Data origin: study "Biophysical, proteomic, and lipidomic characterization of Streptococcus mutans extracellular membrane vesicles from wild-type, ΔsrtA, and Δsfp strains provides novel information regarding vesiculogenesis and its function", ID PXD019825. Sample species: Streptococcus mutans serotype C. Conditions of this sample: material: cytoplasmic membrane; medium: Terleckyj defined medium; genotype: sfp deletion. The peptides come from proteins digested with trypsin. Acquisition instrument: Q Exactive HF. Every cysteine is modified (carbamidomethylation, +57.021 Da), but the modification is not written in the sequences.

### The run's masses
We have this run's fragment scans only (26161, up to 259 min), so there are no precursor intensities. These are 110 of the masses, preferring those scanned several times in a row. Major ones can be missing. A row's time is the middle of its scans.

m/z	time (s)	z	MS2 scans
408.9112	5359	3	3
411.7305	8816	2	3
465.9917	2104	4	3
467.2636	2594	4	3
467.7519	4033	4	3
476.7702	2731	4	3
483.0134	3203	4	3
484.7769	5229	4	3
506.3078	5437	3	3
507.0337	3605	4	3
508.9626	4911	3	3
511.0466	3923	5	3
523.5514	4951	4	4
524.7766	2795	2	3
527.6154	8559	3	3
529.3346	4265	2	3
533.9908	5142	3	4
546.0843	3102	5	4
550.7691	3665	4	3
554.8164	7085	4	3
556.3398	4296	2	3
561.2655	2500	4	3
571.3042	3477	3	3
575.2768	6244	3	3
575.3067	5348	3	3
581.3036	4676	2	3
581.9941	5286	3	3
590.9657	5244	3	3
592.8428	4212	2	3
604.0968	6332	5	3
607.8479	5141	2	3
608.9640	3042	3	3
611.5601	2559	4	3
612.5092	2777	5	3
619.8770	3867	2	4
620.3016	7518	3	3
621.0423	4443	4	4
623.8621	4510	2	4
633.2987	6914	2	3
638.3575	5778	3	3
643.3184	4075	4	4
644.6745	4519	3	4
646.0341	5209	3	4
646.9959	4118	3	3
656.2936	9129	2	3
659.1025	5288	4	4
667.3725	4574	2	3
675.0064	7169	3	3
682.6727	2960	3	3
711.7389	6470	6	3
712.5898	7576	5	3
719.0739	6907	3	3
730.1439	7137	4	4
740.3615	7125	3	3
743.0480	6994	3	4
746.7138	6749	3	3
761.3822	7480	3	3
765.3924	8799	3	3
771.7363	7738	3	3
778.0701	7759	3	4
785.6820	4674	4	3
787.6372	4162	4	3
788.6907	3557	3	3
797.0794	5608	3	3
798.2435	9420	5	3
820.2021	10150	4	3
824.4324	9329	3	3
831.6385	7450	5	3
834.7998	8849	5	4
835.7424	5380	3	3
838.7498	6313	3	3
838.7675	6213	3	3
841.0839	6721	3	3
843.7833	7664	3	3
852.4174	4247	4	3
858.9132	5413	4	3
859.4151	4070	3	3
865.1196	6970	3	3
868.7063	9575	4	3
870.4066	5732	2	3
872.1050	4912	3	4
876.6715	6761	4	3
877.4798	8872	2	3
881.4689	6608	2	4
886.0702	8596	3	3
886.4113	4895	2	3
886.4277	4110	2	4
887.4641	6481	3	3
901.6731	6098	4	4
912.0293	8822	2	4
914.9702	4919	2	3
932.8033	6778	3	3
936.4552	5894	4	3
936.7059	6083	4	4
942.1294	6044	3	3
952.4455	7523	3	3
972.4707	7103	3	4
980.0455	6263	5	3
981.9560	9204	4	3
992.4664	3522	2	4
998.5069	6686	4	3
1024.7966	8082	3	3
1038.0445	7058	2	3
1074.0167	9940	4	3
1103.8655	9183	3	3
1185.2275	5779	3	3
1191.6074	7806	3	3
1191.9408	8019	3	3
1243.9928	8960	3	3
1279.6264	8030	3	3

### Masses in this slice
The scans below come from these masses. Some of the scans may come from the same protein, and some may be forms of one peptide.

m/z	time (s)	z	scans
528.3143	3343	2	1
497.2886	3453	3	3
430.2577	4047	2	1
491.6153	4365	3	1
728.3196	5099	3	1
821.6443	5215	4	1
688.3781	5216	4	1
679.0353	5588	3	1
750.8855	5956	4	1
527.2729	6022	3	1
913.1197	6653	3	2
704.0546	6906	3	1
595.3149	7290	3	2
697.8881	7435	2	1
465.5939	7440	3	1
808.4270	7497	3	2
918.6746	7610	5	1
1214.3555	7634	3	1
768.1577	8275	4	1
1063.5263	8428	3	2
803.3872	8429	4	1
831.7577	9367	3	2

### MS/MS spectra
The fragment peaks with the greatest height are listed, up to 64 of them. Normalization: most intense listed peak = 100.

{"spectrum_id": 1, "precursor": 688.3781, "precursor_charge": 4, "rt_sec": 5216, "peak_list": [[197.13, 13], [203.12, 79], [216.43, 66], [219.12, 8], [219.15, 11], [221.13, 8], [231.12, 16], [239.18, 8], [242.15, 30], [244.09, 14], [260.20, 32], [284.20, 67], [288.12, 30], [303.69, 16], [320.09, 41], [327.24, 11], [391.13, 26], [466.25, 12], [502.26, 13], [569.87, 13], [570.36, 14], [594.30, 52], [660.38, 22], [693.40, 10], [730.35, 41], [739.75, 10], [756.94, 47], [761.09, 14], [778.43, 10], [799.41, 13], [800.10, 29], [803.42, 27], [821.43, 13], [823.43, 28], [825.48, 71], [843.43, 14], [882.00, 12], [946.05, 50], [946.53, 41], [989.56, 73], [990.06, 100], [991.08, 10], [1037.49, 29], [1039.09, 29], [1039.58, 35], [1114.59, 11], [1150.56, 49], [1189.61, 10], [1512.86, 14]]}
Fragment annotation: y19++ iso1 (990.06) | y19++ (989.56) | y15++ (825.48) | b3 (284.20) | y18++ (946.05) | y14++ (756.94) | internal DGM[+15.9949] (320.09) | y2 (260.20) | internal TAD (288.12) | internal GLA (242.15) | y20++ (1039.09) | internal ADGM[+15.9949] (391.13) | y22+++ (761.09) | y10++ iso1 (570.36) | internal ADG (244.09) | y14 (1512.86) | y23+++ (799.41) | y10++ (569.87) | y16++ (882.00) | b24++ (1189.61)
Proposed peptides: {"LGLADGM[+15.9949]VSGAIHSTADTVRPALQIIK": "90%"}
From: Phosphate acetyltransferase (pta, A0AAX1K515)

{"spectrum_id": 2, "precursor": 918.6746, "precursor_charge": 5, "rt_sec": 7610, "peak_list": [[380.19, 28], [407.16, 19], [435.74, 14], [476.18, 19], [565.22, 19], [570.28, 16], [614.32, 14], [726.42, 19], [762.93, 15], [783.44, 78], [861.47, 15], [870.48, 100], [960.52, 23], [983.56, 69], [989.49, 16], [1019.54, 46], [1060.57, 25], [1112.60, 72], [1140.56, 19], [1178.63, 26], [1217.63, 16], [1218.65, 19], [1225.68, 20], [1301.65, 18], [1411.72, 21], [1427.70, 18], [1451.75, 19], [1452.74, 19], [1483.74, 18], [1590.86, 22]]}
Fragment annotation: no ion series assigned
Proposed peptides: not identified

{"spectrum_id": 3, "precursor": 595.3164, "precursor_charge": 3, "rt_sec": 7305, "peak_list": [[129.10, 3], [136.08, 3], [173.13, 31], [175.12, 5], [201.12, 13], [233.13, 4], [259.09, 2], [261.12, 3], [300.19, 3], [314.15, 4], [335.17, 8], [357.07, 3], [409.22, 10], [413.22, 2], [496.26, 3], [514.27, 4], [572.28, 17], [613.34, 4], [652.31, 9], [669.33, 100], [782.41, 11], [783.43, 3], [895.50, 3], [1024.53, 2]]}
Fragment annotation: y5 (669.33) | a2 (173.13) | y4 (572.28) | b2 (201.12) | y6 (782.41) | y3 (409.22) | y5-NH3 (652.31) | y5++ (335.17) | y1 (175.12) | internal PY-CO (233.13) | b6-H2O (613.34) | b5-H2O (514.27) | y7 (895.50) | b3 (300.19) | internal PY (261.12) | Imm-Y (136.08) | b4-H2O (413.22) | internal EE (259.09)
Proposed peptides: {"TVVMTVEELLPYSFR": "99%"}
From: Cytidine deaminase (IGS65_002660, A0AAX1K3L4)

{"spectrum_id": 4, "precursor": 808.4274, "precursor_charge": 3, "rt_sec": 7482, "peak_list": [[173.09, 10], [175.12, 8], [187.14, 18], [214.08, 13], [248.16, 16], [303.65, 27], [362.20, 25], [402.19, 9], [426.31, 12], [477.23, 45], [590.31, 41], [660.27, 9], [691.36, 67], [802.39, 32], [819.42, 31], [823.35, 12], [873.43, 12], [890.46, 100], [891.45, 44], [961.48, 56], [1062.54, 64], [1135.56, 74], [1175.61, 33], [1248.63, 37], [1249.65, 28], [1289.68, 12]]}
Fragment annotation: y8 (890.46) | b11 (1135.56) | y6 (691.36) | y10 (1062.54) | y9 (961.48) | y4 (477.23) | y5 (590.31) | b12 (1248.63) | y11 (1175.61) | y7-NH3 (802.39) | y7 (819.42) | y3 (362.20) | y2 (248.16) | b3-H2O (214.08) | b8 (823.35) | y8-NH3 (873.43) | y3-NH3++ (173.09) | b7 (660.27)
Proposed peptides: {"GSSAEDIYKLAIITAAQTLDNTK": "99%"}
From: Phosphate acetyltransferase (pta, A0AAX1K515)

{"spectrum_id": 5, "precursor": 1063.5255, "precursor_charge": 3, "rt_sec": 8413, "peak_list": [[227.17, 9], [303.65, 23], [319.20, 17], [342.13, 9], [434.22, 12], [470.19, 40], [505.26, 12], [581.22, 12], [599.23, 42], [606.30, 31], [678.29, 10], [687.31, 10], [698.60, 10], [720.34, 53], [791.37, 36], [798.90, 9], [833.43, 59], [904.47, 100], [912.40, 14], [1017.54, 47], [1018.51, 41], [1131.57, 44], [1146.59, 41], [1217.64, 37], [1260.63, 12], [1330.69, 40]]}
Fragment annotation: b8 (904.47) | y8 (833.43) | b6 (720.34) | y10 (1017.54) | b10 (1131.57) | internal PDEQE (599.23) | y11 (1146.59) | b9 (1018.51) | internal PDEQ (470.19) | y12 (1217.64) | b7 (791.37) | y6 (606.30) | y3 (319.20) | y5 (505.26) | b11 (1260.63) | y4 (434.22) | b2 (227.17) | internal EPD (342.13)
Proposed peptides: {"LIFADCAINIEPDEQELAEIAINTADTAK": "99%"}
From: Phosphate acetyltransferase (pta, A0AAX1K515)

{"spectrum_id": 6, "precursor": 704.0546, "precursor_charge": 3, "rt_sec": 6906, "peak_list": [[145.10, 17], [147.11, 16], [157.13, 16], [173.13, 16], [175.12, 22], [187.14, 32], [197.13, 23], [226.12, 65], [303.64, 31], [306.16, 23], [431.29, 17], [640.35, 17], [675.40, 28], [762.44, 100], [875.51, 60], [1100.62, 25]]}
Fragment annotation: y8 (762.44) | internal PQ (226.12) | y9 (875.51) | y7 (675.40) | y11 (1100.62) | y1 (147.11)
Proposed peptides: {"VGLFTDTYLPQISGVATSIK": "90%"}
From: Glycosyltransferase family 4 protein (IGS65_000795, A0AAX1K3J6)

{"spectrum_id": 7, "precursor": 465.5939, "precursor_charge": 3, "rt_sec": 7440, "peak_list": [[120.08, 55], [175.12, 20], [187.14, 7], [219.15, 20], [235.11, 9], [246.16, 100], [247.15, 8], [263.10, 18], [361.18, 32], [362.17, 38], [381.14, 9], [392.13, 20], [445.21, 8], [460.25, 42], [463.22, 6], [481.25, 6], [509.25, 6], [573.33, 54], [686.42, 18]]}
Fragment annotation: y2 (246.16) | Imm-F (120.08) | y5 (573.33) | y4 (460.25) | b3 (362.17) | y3 (361.18) | y1 (175.12) | a2 (219.15) | internal DF (263.10) | y6 (686.42) | internal DF-CO (235.11) | b2 (247.15) | b4 (509.25) | a4 (481.25) | internal DFVT (463.22)
Proposed peptides: {"FVDFVTILVDAR": "99%"}
From: Ribosome biogenesis GTPase A (SMU_993, Q8DUE2)

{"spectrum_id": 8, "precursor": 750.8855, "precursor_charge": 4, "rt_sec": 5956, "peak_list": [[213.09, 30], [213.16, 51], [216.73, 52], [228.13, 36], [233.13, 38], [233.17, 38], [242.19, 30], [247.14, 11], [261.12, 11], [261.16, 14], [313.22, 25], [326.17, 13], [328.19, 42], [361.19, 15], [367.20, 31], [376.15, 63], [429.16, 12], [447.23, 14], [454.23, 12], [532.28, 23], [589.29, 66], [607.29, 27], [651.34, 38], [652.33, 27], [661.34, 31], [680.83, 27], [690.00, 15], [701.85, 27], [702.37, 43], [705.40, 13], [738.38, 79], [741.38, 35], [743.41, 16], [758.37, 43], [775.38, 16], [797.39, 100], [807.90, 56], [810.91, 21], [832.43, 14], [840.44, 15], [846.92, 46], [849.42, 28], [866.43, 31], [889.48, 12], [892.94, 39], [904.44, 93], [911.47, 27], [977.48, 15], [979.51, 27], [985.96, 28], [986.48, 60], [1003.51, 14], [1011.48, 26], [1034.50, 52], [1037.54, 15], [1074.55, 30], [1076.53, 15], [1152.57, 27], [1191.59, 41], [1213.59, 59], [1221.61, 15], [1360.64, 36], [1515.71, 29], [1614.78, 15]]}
Fragment annotation: y7 (738.38) | y11 (1213.59) | y6 (651.34) | y12 (1360.64) | internal VAG (228.13) | b7 (741.38) | y3 (367.20) | y8 (866.43) | b2 (242.19) | y8-NH3 (849.42) | y11++ (607.29) | y12++ (680.83) | y9 (979.51) | b9 (911.47) | b19++ (1011.48) | b3 (313.22) | y14++ (810.91) | y7-NH3++ (361.19) | b8 (840.44) | b5-H2O++ (261.16)
Proposed peptides: {"IKAPESDVAGQANVFIFPDLQSGNIGYK and a sodium ion in place of a proton (+21.982 Da), position not fixed by the fragments": "40%"}
From: Phosphate acetyltransferase (pta, A0AAX1K515), if the peptide is right

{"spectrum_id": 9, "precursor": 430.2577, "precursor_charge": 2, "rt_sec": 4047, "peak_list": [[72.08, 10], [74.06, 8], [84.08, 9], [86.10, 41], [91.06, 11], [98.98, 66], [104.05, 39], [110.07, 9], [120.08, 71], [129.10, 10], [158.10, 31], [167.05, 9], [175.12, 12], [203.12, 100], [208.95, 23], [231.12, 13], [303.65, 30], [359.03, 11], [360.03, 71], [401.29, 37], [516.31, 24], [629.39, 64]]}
Fragment annotation: a2 (203.12) | y5 (629.39) | Imm-L/I (86.10) | Imm-M (104.05) | y3 (401.29) | y4 (516.31) | b2 (231.12) | y1 (175.12) | Imm-V (72.08)
Proposed peptides: {"MVIDLIR": "99%"}
From: Cytidine deaminase (IGS65_002660, A0AAX1K3L4)

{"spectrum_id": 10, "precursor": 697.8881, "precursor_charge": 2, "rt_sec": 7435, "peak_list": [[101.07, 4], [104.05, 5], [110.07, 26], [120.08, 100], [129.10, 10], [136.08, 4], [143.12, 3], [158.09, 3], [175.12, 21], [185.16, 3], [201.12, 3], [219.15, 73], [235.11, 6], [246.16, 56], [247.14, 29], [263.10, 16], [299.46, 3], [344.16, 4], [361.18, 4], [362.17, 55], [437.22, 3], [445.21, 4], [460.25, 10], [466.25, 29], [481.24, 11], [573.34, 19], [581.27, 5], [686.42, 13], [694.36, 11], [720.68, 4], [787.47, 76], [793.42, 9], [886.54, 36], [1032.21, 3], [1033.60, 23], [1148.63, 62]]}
Same neutral mass as scan 7, at another charge and at about the same time. The peaks in common include that scan's b2, b3, y1, y2, y3, y4, y5 and y6.
Fragment annotation: Imm-F (120.08) | y7 (787.47) | a2 (219.15) | y10 (1148.63) | y2 (246.16) | b3 (362.17) | y8 (886.54) | b2 (247.14) | y9 (1033.60) | y1 (175.12) | y5 (573.34) | internal DF (263.10) | y6 (686.42) | y4 (460.25) | internal DF-CO (235.11) | y3 (361.18) | b3-H2O (344.16) | internal VT (201.12) | y1-NH3 (158.09)
Proposed peptides: {"FVDFVTILVDAR": "99%"}
From: Ribosome biogenesis GTPase A (SMU_993, Q8DUE2)
Likely also present: ALHDNFSIKEGLMTTIHAYTGDQM[+15.9949]VLDGPHR/5 at m/z 697.54, with b4 (437.22) | y4 (466.25) | y5 (581.27) | y6 (694.36)

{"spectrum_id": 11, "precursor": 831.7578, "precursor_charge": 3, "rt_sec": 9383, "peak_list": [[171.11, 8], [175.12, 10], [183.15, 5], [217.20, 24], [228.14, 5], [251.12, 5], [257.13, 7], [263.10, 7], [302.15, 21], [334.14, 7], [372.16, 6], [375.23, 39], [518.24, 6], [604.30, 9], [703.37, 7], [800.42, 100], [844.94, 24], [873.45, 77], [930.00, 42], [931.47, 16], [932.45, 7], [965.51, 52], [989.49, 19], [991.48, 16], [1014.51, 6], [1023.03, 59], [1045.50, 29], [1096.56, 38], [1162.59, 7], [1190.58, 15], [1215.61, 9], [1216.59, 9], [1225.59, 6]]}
Fragment annotation: no ion series assigned
Proposed peptides: unidentified

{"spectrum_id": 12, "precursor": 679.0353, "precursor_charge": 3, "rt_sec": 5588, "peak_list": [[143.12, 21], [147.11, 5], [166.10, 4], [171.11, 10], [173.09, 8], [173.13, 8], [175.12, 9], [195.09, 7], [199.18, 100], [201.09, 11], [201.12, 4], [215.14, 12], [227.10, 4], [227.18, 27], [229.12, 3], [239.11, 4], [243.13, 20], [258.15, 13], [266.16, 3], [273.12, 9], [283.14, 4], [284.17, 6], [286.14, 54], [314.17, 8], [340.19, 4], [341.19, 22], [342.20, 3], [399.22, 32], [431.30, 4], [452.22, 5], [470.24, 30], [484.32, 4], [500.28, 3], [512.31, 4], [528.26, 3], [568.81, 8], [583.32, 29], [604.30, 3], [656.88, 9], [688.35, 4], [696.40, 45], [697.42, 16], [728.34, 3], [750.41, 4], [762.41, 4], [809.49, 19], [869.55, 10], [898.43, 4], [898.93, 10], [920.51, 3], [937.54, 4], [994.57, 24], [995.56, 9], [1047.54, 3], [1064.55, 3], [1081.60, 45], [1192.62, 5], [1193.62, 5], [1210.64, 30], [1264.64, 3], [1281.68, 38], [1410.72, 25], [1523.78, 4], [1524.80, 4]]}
Fragment annotation: a2 (199.18) | internal IDG (286.14) | y10 (1081.60) | y6 (696.40) | y12 (1281.68) | b4 (399.22) | y4 (470.24) | y11 (1210.64) | y5 (583.32) | b2 (227.18) | y13 (1410.72) | y9 (994.57) | y3 (341.19) | internal GL-CO (143.12) | internal LE (243.13) | y7 (809.49) | internal LE-CO (215.14) | internal EA (201.09) | internal GL (171.11) | internal SGQ (273.12) | internal LEA (314.17) | internal EA-CO (173.09) | internal GH (195.09) | y2 (284.17) | y4-H2O (452.22) | y11-NH3 (1193.62) | y1 (147.11) | y11-H2O (1192.62) | y6-NH3++ (340.19) | internal ID-CO (201.12) | b5 (512.31) | a5 (484.32) | y8 (937.54) | y14++ (762.41) | y2-H2O (266.16) | b3 (342.20) | y8-NH3 (920.51) | y12-NH3 (1264.64) | internal ID (229.12)
Proposed peptides: {"LIDGLLEAESGQILIEGHK": "90%"}
From: Energy-coupling factor transporter ATP-binding protein EcfA1 (ecfA1, Q8DRR9)

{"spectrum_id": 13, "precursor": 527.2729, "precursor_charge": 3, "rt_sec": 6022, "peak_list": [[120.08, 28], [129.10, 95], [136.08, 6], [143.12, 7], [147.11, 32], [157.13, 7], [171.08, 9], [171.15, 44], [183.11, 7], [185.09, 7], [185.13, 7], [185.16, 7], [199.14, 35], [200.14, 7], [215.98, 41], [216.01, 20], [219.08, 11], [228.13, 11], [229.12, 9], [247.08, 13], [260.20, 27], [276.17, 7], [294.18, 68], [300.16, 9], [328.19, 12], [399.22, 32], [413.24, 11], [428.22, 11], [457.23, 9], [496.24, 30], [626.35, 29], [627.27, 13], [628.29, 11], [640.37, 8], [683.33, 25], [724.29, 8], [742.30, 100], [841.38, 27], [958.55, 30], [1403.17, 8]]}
Fragment annotation: y6 (742.30) | y1-H2O (129.10) | y2 (294.18) | a2 (171.15) | b2 (199.14) | y1 (147.11) | b4 (399.22) | y4 (496.24) | b6 (626.35) | Imm-F (120.08) | y7 (841.38) | internal DM (247.08) | y5 (627.27) | b3 (328.19) | internal LN (228.13) | internal MS (219.08) | internal VEAL (413.24) | internal EALN (428.22) | internal VEA (300.16) | internal VE (229.12) | y6-H2O (724.29) | internal AL-CO (157.13) | y2-H2O (276.17) | internal LN-CO (200.14) | internal AL (185.13)
Proposed peptides: {"VVEALNLVDMSDFK": "99%"}
From: Energy-coupling factor transporter ATP-binding protein EcfA1 (ecfA1, Q8DRR9)

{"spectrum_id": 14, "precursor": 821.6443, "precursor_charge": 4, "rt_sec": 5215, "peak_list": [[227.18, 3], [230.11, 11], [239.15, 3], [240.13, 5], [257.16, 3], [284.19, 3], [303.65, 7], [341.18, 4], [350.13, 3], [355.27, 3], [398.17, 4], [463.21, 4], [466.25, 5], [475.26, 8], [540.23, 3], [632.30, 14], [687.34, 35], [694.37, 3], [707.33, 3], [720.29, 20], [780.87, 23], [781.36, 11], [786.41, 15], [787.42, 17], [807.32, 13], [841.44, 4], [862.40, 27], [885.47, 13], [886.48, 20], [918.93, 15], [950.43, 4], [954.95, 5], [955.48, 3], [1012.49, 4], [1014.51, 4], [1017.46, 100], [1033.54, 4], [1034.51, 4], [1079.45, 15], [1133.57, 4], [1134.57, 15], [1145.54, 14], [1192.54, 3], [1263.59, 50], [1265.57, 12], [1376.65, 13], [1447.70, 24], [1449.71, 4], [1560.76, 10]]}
Fragment annotation: y9 (1017.46) | b11 (1263.59) | y15++ (862.40) | b13 (1447.70) | y14++ (780.87) | y6 (720.29) | y16++ (918.93) | y10 (1145.54) | b11++ (632.30) | b12 (1376.65) | y7 (807.32) | internal TQ (230.11) | b14 (1560.76) | y4 (463.21) | b17++ (955.48) | internal EGY (350.13) | internal QK (257.16)
Proposed peptides: {"AISEGYRDLEEIAIYGETQKPISPCGACR": "90%"}
From: Cytidine deaminase (IGS65_002660, A0AAX1K3L4)
Likely also present: GAVKVEADANGWETFVVPDSVGGR/3 at m/z 820.74, with y5 (475.26) | y7 (687.34) | b9 (841.44) | y9 (885.47)

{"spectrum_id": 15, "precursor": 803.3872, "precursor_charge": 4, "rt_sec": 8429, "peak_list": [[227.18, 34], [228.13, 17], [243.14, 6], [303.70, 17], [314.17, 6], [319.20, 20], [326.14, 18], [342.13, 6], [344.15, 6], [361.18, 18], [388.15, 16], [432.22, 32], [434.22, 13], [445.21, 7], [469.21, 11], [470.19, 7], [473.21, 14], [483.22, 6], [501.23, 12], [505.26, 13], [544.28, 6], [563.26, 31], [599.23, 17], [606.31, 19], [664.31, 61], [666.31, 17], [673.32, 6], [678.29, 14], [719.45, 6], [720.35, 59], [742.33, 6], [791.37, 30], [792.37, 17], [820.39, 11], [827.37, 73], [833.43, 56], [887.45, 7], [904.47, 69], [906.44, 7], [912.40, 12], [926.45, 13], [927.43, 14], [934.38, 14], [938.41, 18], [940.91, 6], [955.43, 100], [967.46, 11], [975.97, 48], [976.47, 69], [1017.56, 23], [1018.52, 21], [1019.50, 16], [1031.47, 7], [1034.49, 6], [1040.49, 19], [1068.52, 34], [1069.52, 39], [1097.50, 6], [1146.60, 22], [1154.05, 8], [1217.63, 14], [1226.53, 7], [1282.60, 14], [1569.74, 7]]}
Against scan 5, the neutral mass is about 21.97 Da heavier. Shared peaks include that scan's y3, y4, y5, y6, y8, y10, y11 and y12.
Fragment annotation: y18++ iso1 (976.47) | y8 (833.43) | y18++ (975.97) | b2 (227.18) | b7 (791.37) | y10 (1017.56) | y11 (1146.60) | b9 (1018.52) | y3 (319.20) | y6 (606.31) | y19++ (1040.49) | y12 (1217.63) | y17++ (927.43) | y4 (434.22) | y5 (505.26) | y18-NH3++ (967.46) | y21++ (1154.05) | y9-NH3 (887.45) | internal ELA (314.17)
Proposed peptides: {"LIFADCAINIEPDEQELAEIAINTADTAK plus a sodium ion in place of a proton (+21.982 Da), site not determined": "90%"}
From: Phosphate acetyltransferase (pta, A0AAX1K515)

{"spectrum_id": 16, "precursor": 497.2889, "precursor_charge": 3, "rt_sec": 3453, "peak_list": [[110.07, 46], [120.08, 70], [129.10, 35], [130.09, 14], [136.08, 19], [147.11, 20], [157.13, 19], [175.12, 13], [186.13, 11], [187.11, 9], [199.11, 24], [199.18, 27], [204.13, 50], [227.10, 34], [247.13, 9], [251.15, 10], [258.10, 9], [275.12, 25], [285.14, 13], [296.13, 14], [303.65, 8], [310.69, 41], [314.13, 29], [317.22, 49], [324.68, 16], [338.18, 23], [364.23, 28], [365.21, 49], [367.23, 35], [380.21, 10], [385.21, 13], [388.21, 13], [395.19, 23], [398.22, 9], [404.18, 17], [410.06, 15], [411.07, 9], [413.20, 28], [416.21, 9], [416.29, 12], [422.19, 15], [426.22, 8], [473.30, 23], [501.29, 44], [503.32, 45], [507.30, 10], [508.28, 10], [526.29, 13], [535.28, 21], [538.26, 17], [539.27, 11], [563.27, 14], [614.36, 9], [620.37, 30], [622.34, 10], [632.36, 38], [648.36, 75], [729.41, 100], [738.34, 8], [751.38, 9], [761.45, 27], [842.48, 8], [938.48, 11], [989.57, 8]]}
Fragment annotation: y7 (729.41) | b5 (648.36) | Imm-F (120.08) | y2 (204.13) | y3 (317.22) | y7++ (365.21) | Imm-H (110.07) | y5 (503.32) | b4 (501.29) | y6 (632.36) | y1-H2O (129.10) | internal PE (227.10) | a5 (620.37) | internal PES (314.13) | b3 (364.23) | internal PESV (413.20) | a2 (199.18) | b6 (761.45) | internal HH (275.12) | internal PE-CO (199.11) | a4 (473.30) | internal LHHF (535.28) | y1 (147.11) | b5++ (324.68) | internal HHF (422.19) | y1-NH3 (130.09) | internal PES-H2O (296.13) | internal HF (285.14) | internal LHH (388.21) | y4 (416.29) | y2-H2O (186.13) | b4++ (251.15) | y2-NH3 (187.11) | internal HH-CO (247.13) | internal HFL (398.22) | y9 (989.57)
Proposed peptides: {"LLHHFLPESVLGK": "99%"}
From: Aquaporin family protein (IGS65_005880, A0AAX1K0R9)

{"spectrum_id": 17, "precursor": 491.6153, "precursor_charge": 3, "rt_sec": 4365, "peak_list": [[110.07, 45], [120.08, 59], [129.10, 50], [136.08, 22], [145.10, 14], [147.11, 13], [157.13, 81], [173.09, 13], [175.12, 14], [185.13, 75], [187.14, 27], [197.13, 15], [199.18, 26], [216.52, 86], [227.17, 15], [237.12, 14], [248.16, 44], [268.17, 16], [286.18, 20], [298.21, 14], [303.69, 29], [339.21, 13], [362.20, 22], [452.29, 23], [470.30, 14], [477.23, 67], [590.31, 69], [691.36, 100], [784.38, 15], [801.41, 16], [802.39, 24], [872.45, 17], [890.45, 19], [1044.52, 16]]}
Compared with scan 4, this peptide measures about 950.44 Da lighter. Recurring here: scan 4's y2, y3, y4, y5, y6 and y8. Moved by the same mass: scan 4's b11 to 185.13 (b2 here).
Fragment annotation: y6 (691.36) | a2 (157.13) | b2 (185.13) | y5 (590.31) | y4 (477.23) | y1-H2O (129.10) | y2 (248.16) | internal II-CO (199.18) | y7-NH3 (802.39) | y3 (362.20) | internal ITA (286.18) | y8 (890.45) | y8-H2O (872.45) | y7-H2O (801.41) | y10-H2O (1044.52) | internal ITA-H2O (268.17) | internal II (227.17) | b3 (298.21) | y1 (147.11) | y3-NH3++ (173.09)
Proposed peptides: {"LAIITAAQTLDNTK": "99%"}
From: Phosphate acetyltransferase (pta, A0AAX1K515)

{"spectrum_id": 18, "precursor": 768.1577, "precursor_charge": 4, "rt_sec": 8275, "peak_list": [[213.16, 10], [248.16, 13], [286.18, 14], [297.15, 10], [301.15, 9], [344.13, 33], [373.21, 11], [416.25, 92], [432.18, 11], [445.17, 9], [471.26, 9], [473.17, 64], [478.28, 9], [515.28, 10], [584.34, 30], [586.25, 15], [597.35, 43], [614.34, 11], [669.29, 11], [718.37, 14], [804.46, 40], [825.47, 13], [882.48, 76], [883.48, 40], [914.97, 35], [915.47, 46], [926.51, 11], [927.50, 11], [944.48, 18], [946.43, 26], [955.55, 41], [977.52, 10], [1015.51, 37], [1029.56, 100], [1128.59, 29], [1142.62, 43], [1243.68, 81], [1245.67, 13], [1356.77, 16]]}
Fragment annotation: y8 (1029.56) | y10 (1243.68) | y7 (882.48) | internal PMDE (473.17) | y15++ iso1 (915.47) | y4 (597.35) | y9 (1142.62) | b9-H2O (883.48) | b10 (1015.51) | y15++ (914.97) | internal PMD (344.13) | b11 (1128.59) | y11 (1356.77) | internal PMDEI (586.25) | y6 (825.47) | y8++ (515.28) | internal IKDN (471.26)
Proposed peptides: {"LAMTGAIKDNLLPMDEITIFGLDFFKR": "90%"}
From: Ribosome biogenesis GTPase A (SMU_993, Q8DUE2)

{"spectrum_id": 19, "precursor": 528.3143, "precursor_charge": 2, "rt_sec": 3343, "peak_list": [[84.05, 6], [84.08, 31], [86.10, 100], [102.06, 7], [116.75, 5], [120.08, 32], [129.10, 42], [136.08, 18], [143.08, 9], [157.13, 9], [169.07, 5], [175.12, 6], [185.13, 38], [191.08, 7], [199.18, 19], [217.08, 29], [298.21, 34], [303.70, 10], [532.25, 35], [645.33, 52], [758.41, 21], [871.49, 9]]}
Fragment annotation: Imm-L/I (86.10) | y6 (645.33) | b2 (185.13) | y5 (532.25) | b3 (298.21) | y7 (758.41) | a2 (157.13) | y8 (871.49) | Imm-E (102.06) | Imm-E-H2O (84.05) | y1 (175.12)
Proposed peptides: {"LALIIGNEGR": "99%"}
From: 23S rRNA (Guanosine(2251)-2'-O)-methyltransferase RlmB (rlmB, A0AAX1K1R2)

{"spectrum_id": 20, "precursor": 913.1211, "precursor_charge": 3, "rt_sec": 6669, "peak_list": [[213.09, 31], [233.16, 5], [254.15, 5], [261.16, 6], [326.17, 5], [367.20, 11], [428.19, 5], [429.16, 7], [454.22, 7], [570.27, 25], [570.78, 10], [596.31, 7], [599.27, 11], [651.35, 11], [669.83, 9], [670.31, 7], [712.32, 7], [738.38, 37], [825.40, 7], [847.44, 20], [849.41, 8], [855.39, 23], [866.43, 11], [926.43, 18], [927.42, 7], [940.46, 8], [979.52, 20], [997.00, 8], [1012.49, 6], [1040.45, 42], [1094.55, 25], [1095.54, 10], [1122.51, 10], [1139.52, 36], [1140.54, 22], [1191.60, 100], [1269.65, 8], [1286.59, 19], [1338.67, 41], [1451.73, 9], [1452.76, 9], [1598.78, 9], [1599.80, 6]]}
Fragment annotation: y11 (1191.60) | b11 (1040.45) | y12 (1338.67) | y7 (738.38) | b12 (1139.52) | internal PD (213.09) | y10 (1094.55) | b9 (855.39) | y9 (979.52) | b13 (1286.59) | b10 (926.43) | y6 (651.35) | y8 (866.43) | y3 (367.20) | b6 (599.27) | b12-NH3 (1122.51) | y13 (1451.73) | y12++ (669.83) | y18-H2O++ (997.00) | y8-NH3 (849.41) | b7 (670.31) | y11++ (596.31) | internal PESD (429.16) | internal FI (261.16) | internal FI-CO (233.16) | y6++ (326.17)
Proposed peptides: {"APESDVAGQANVFIFPDLQSGNIGYK": "98%"}
From: Phosphate acetyltransferase (pta, A0AAX1K515)

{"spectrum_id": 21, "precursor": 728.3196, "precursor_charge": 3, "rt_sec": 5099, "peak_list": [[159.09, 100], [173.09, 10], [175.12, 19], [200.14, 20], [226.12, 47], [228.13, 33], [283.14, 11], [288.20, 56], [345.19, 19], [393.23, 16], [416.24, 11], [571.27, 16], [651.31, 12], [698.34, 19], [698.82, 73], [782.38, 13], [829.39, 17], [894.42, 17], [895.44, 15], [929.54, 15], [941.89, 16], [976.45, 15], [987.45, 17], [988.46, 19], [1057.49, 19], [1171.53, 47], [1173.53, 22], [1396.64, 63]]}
Fragment annotation: no ion series assigned
Proposed peptides: no reliable match
Seems to contain ions of: KGTGPGAEMTGWLNLPQNYDKEEFAR/4 at m/z 728.10, with y1 (175.12) | y5 (651.31) | b8 (698.34) | b9 (829.39) | y8 (1057.49) | b12 (1173.53) | y11 (1396.64)

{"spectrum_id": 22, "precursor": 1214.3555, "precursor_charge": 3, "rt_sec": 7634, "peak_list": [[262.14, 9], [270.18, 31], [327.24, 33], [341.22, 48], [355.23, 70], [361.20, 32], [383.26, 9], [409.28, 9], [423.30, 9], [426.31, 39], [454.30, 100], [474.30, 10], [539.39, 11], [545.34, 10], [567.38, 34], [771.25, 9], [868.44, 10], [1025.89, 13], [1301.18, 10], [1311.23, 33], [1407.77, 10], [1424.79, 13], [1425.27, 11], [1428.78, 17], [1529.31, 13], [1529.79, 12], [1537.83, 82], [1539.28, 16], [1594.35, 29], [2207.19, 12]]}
Fragment annotation: no ion series assigned
Proposed peptides: no confident match

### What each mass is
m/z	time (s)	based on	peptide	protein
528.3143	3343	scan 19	LALIIGNEGR	rlmB
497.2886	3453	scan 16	LLHHFLPESVLGK	Aquaporin family protein (A0AAX1K0R9)
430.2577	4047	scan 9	MVIDLIR	Cytidine deaminase (A0AAX1K3L4)
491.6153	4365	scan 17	LAIITAAQTLDNTK	pta
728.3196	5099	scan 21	unknown	-
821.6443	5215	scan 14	AISEGYRDLEEIAIYGETQKPISPCGACR	Cytidine deaminase (A0AAX1K3L4)
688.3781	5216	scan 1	LGLADGM[+15.9949]VSGAIHSTADTVRPALQIIK	pta
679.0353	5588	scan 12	LIDGLLEAESGQILIEGHK	ecfA1
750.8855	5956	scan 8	IKAPESDVAGQANVFIFPDLQSGNIGYK with a sodium ion in place of a proton (+21.982 Da) (unlocalised) (only a guess)	pta, if the peptide is right
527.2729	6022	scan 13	VVEALNLVDMSDFK	ecfA1
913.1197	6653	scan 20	APESDVAGQANVFIFPDLQSGNIGYK	pta
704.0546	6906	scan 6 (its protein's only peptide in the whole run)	VGLFTDTYLPQISGVATSIK	Glycosyltransferase family 4 protein (A0AAX1K3J6) (rests on one peptide)
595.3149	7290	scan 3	TVVMTVEELLPYSFR	Cytidine deaminase (A0AAX1K3L4)
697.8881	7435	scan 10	FVDFVTILVDAR	Ribosome biogenesis GTPase A (Q8DUE2)
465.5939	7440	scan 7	FVDFVTILVDAR	Ribosome biogenesis GTPase A (Q8DUE2)
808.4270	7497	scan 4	GSSAEDIYKLAIITAAQTLDNTK	pta
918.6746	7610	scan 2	unknown	-
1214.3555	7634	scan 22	unknown	-
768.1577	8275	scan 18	LAMTGAIKDNLLPMDEITIFGLDFFKR	Ribosome biogenesis GTPase A (Q8DUE2)
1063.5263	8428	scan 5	LIFADCAINIEPDEQELAEIAINTADTAK	pta
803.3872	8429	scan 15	LIFADCAINIEPDEQELAEIAINTADTAK + a sodium ion in place of a proton (+21.982 Da) (site open)	pta
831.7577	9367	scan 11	unknown	-

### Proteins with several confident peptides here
- Scans 1, 4, 5, 15, 17 and 20: 5 peptides of Phosphate acetyltransferase (pta, A0AAX1K515). These scans cover residues 117-143, 166-194, 256-281 and 309-331 of its 331 residues. Scan 8 may belong here too.
- Scans 3, 9 and 14: 3 peptides of Cytidine deaminase (IGS65_002660, A0AAX1K3L4). These scans cover residues 1-7, 61-89 and 111-125 of its 128 residues.
- Scans 7, 10 and 18: 2 peptides of Ribosome biogenesis GTPase A (SMU_993, Q8DUE2). These scans cover residues 24-35 and 190-216 of its 283 residues.
- Scans 12 and 13: 2 peptides of Energy-coupling factor transporter ATP-binding protein EcfA1 (ecfA1, Q8DRR9). These scans cover residues 53-71 and 122-135 of its 280 residues.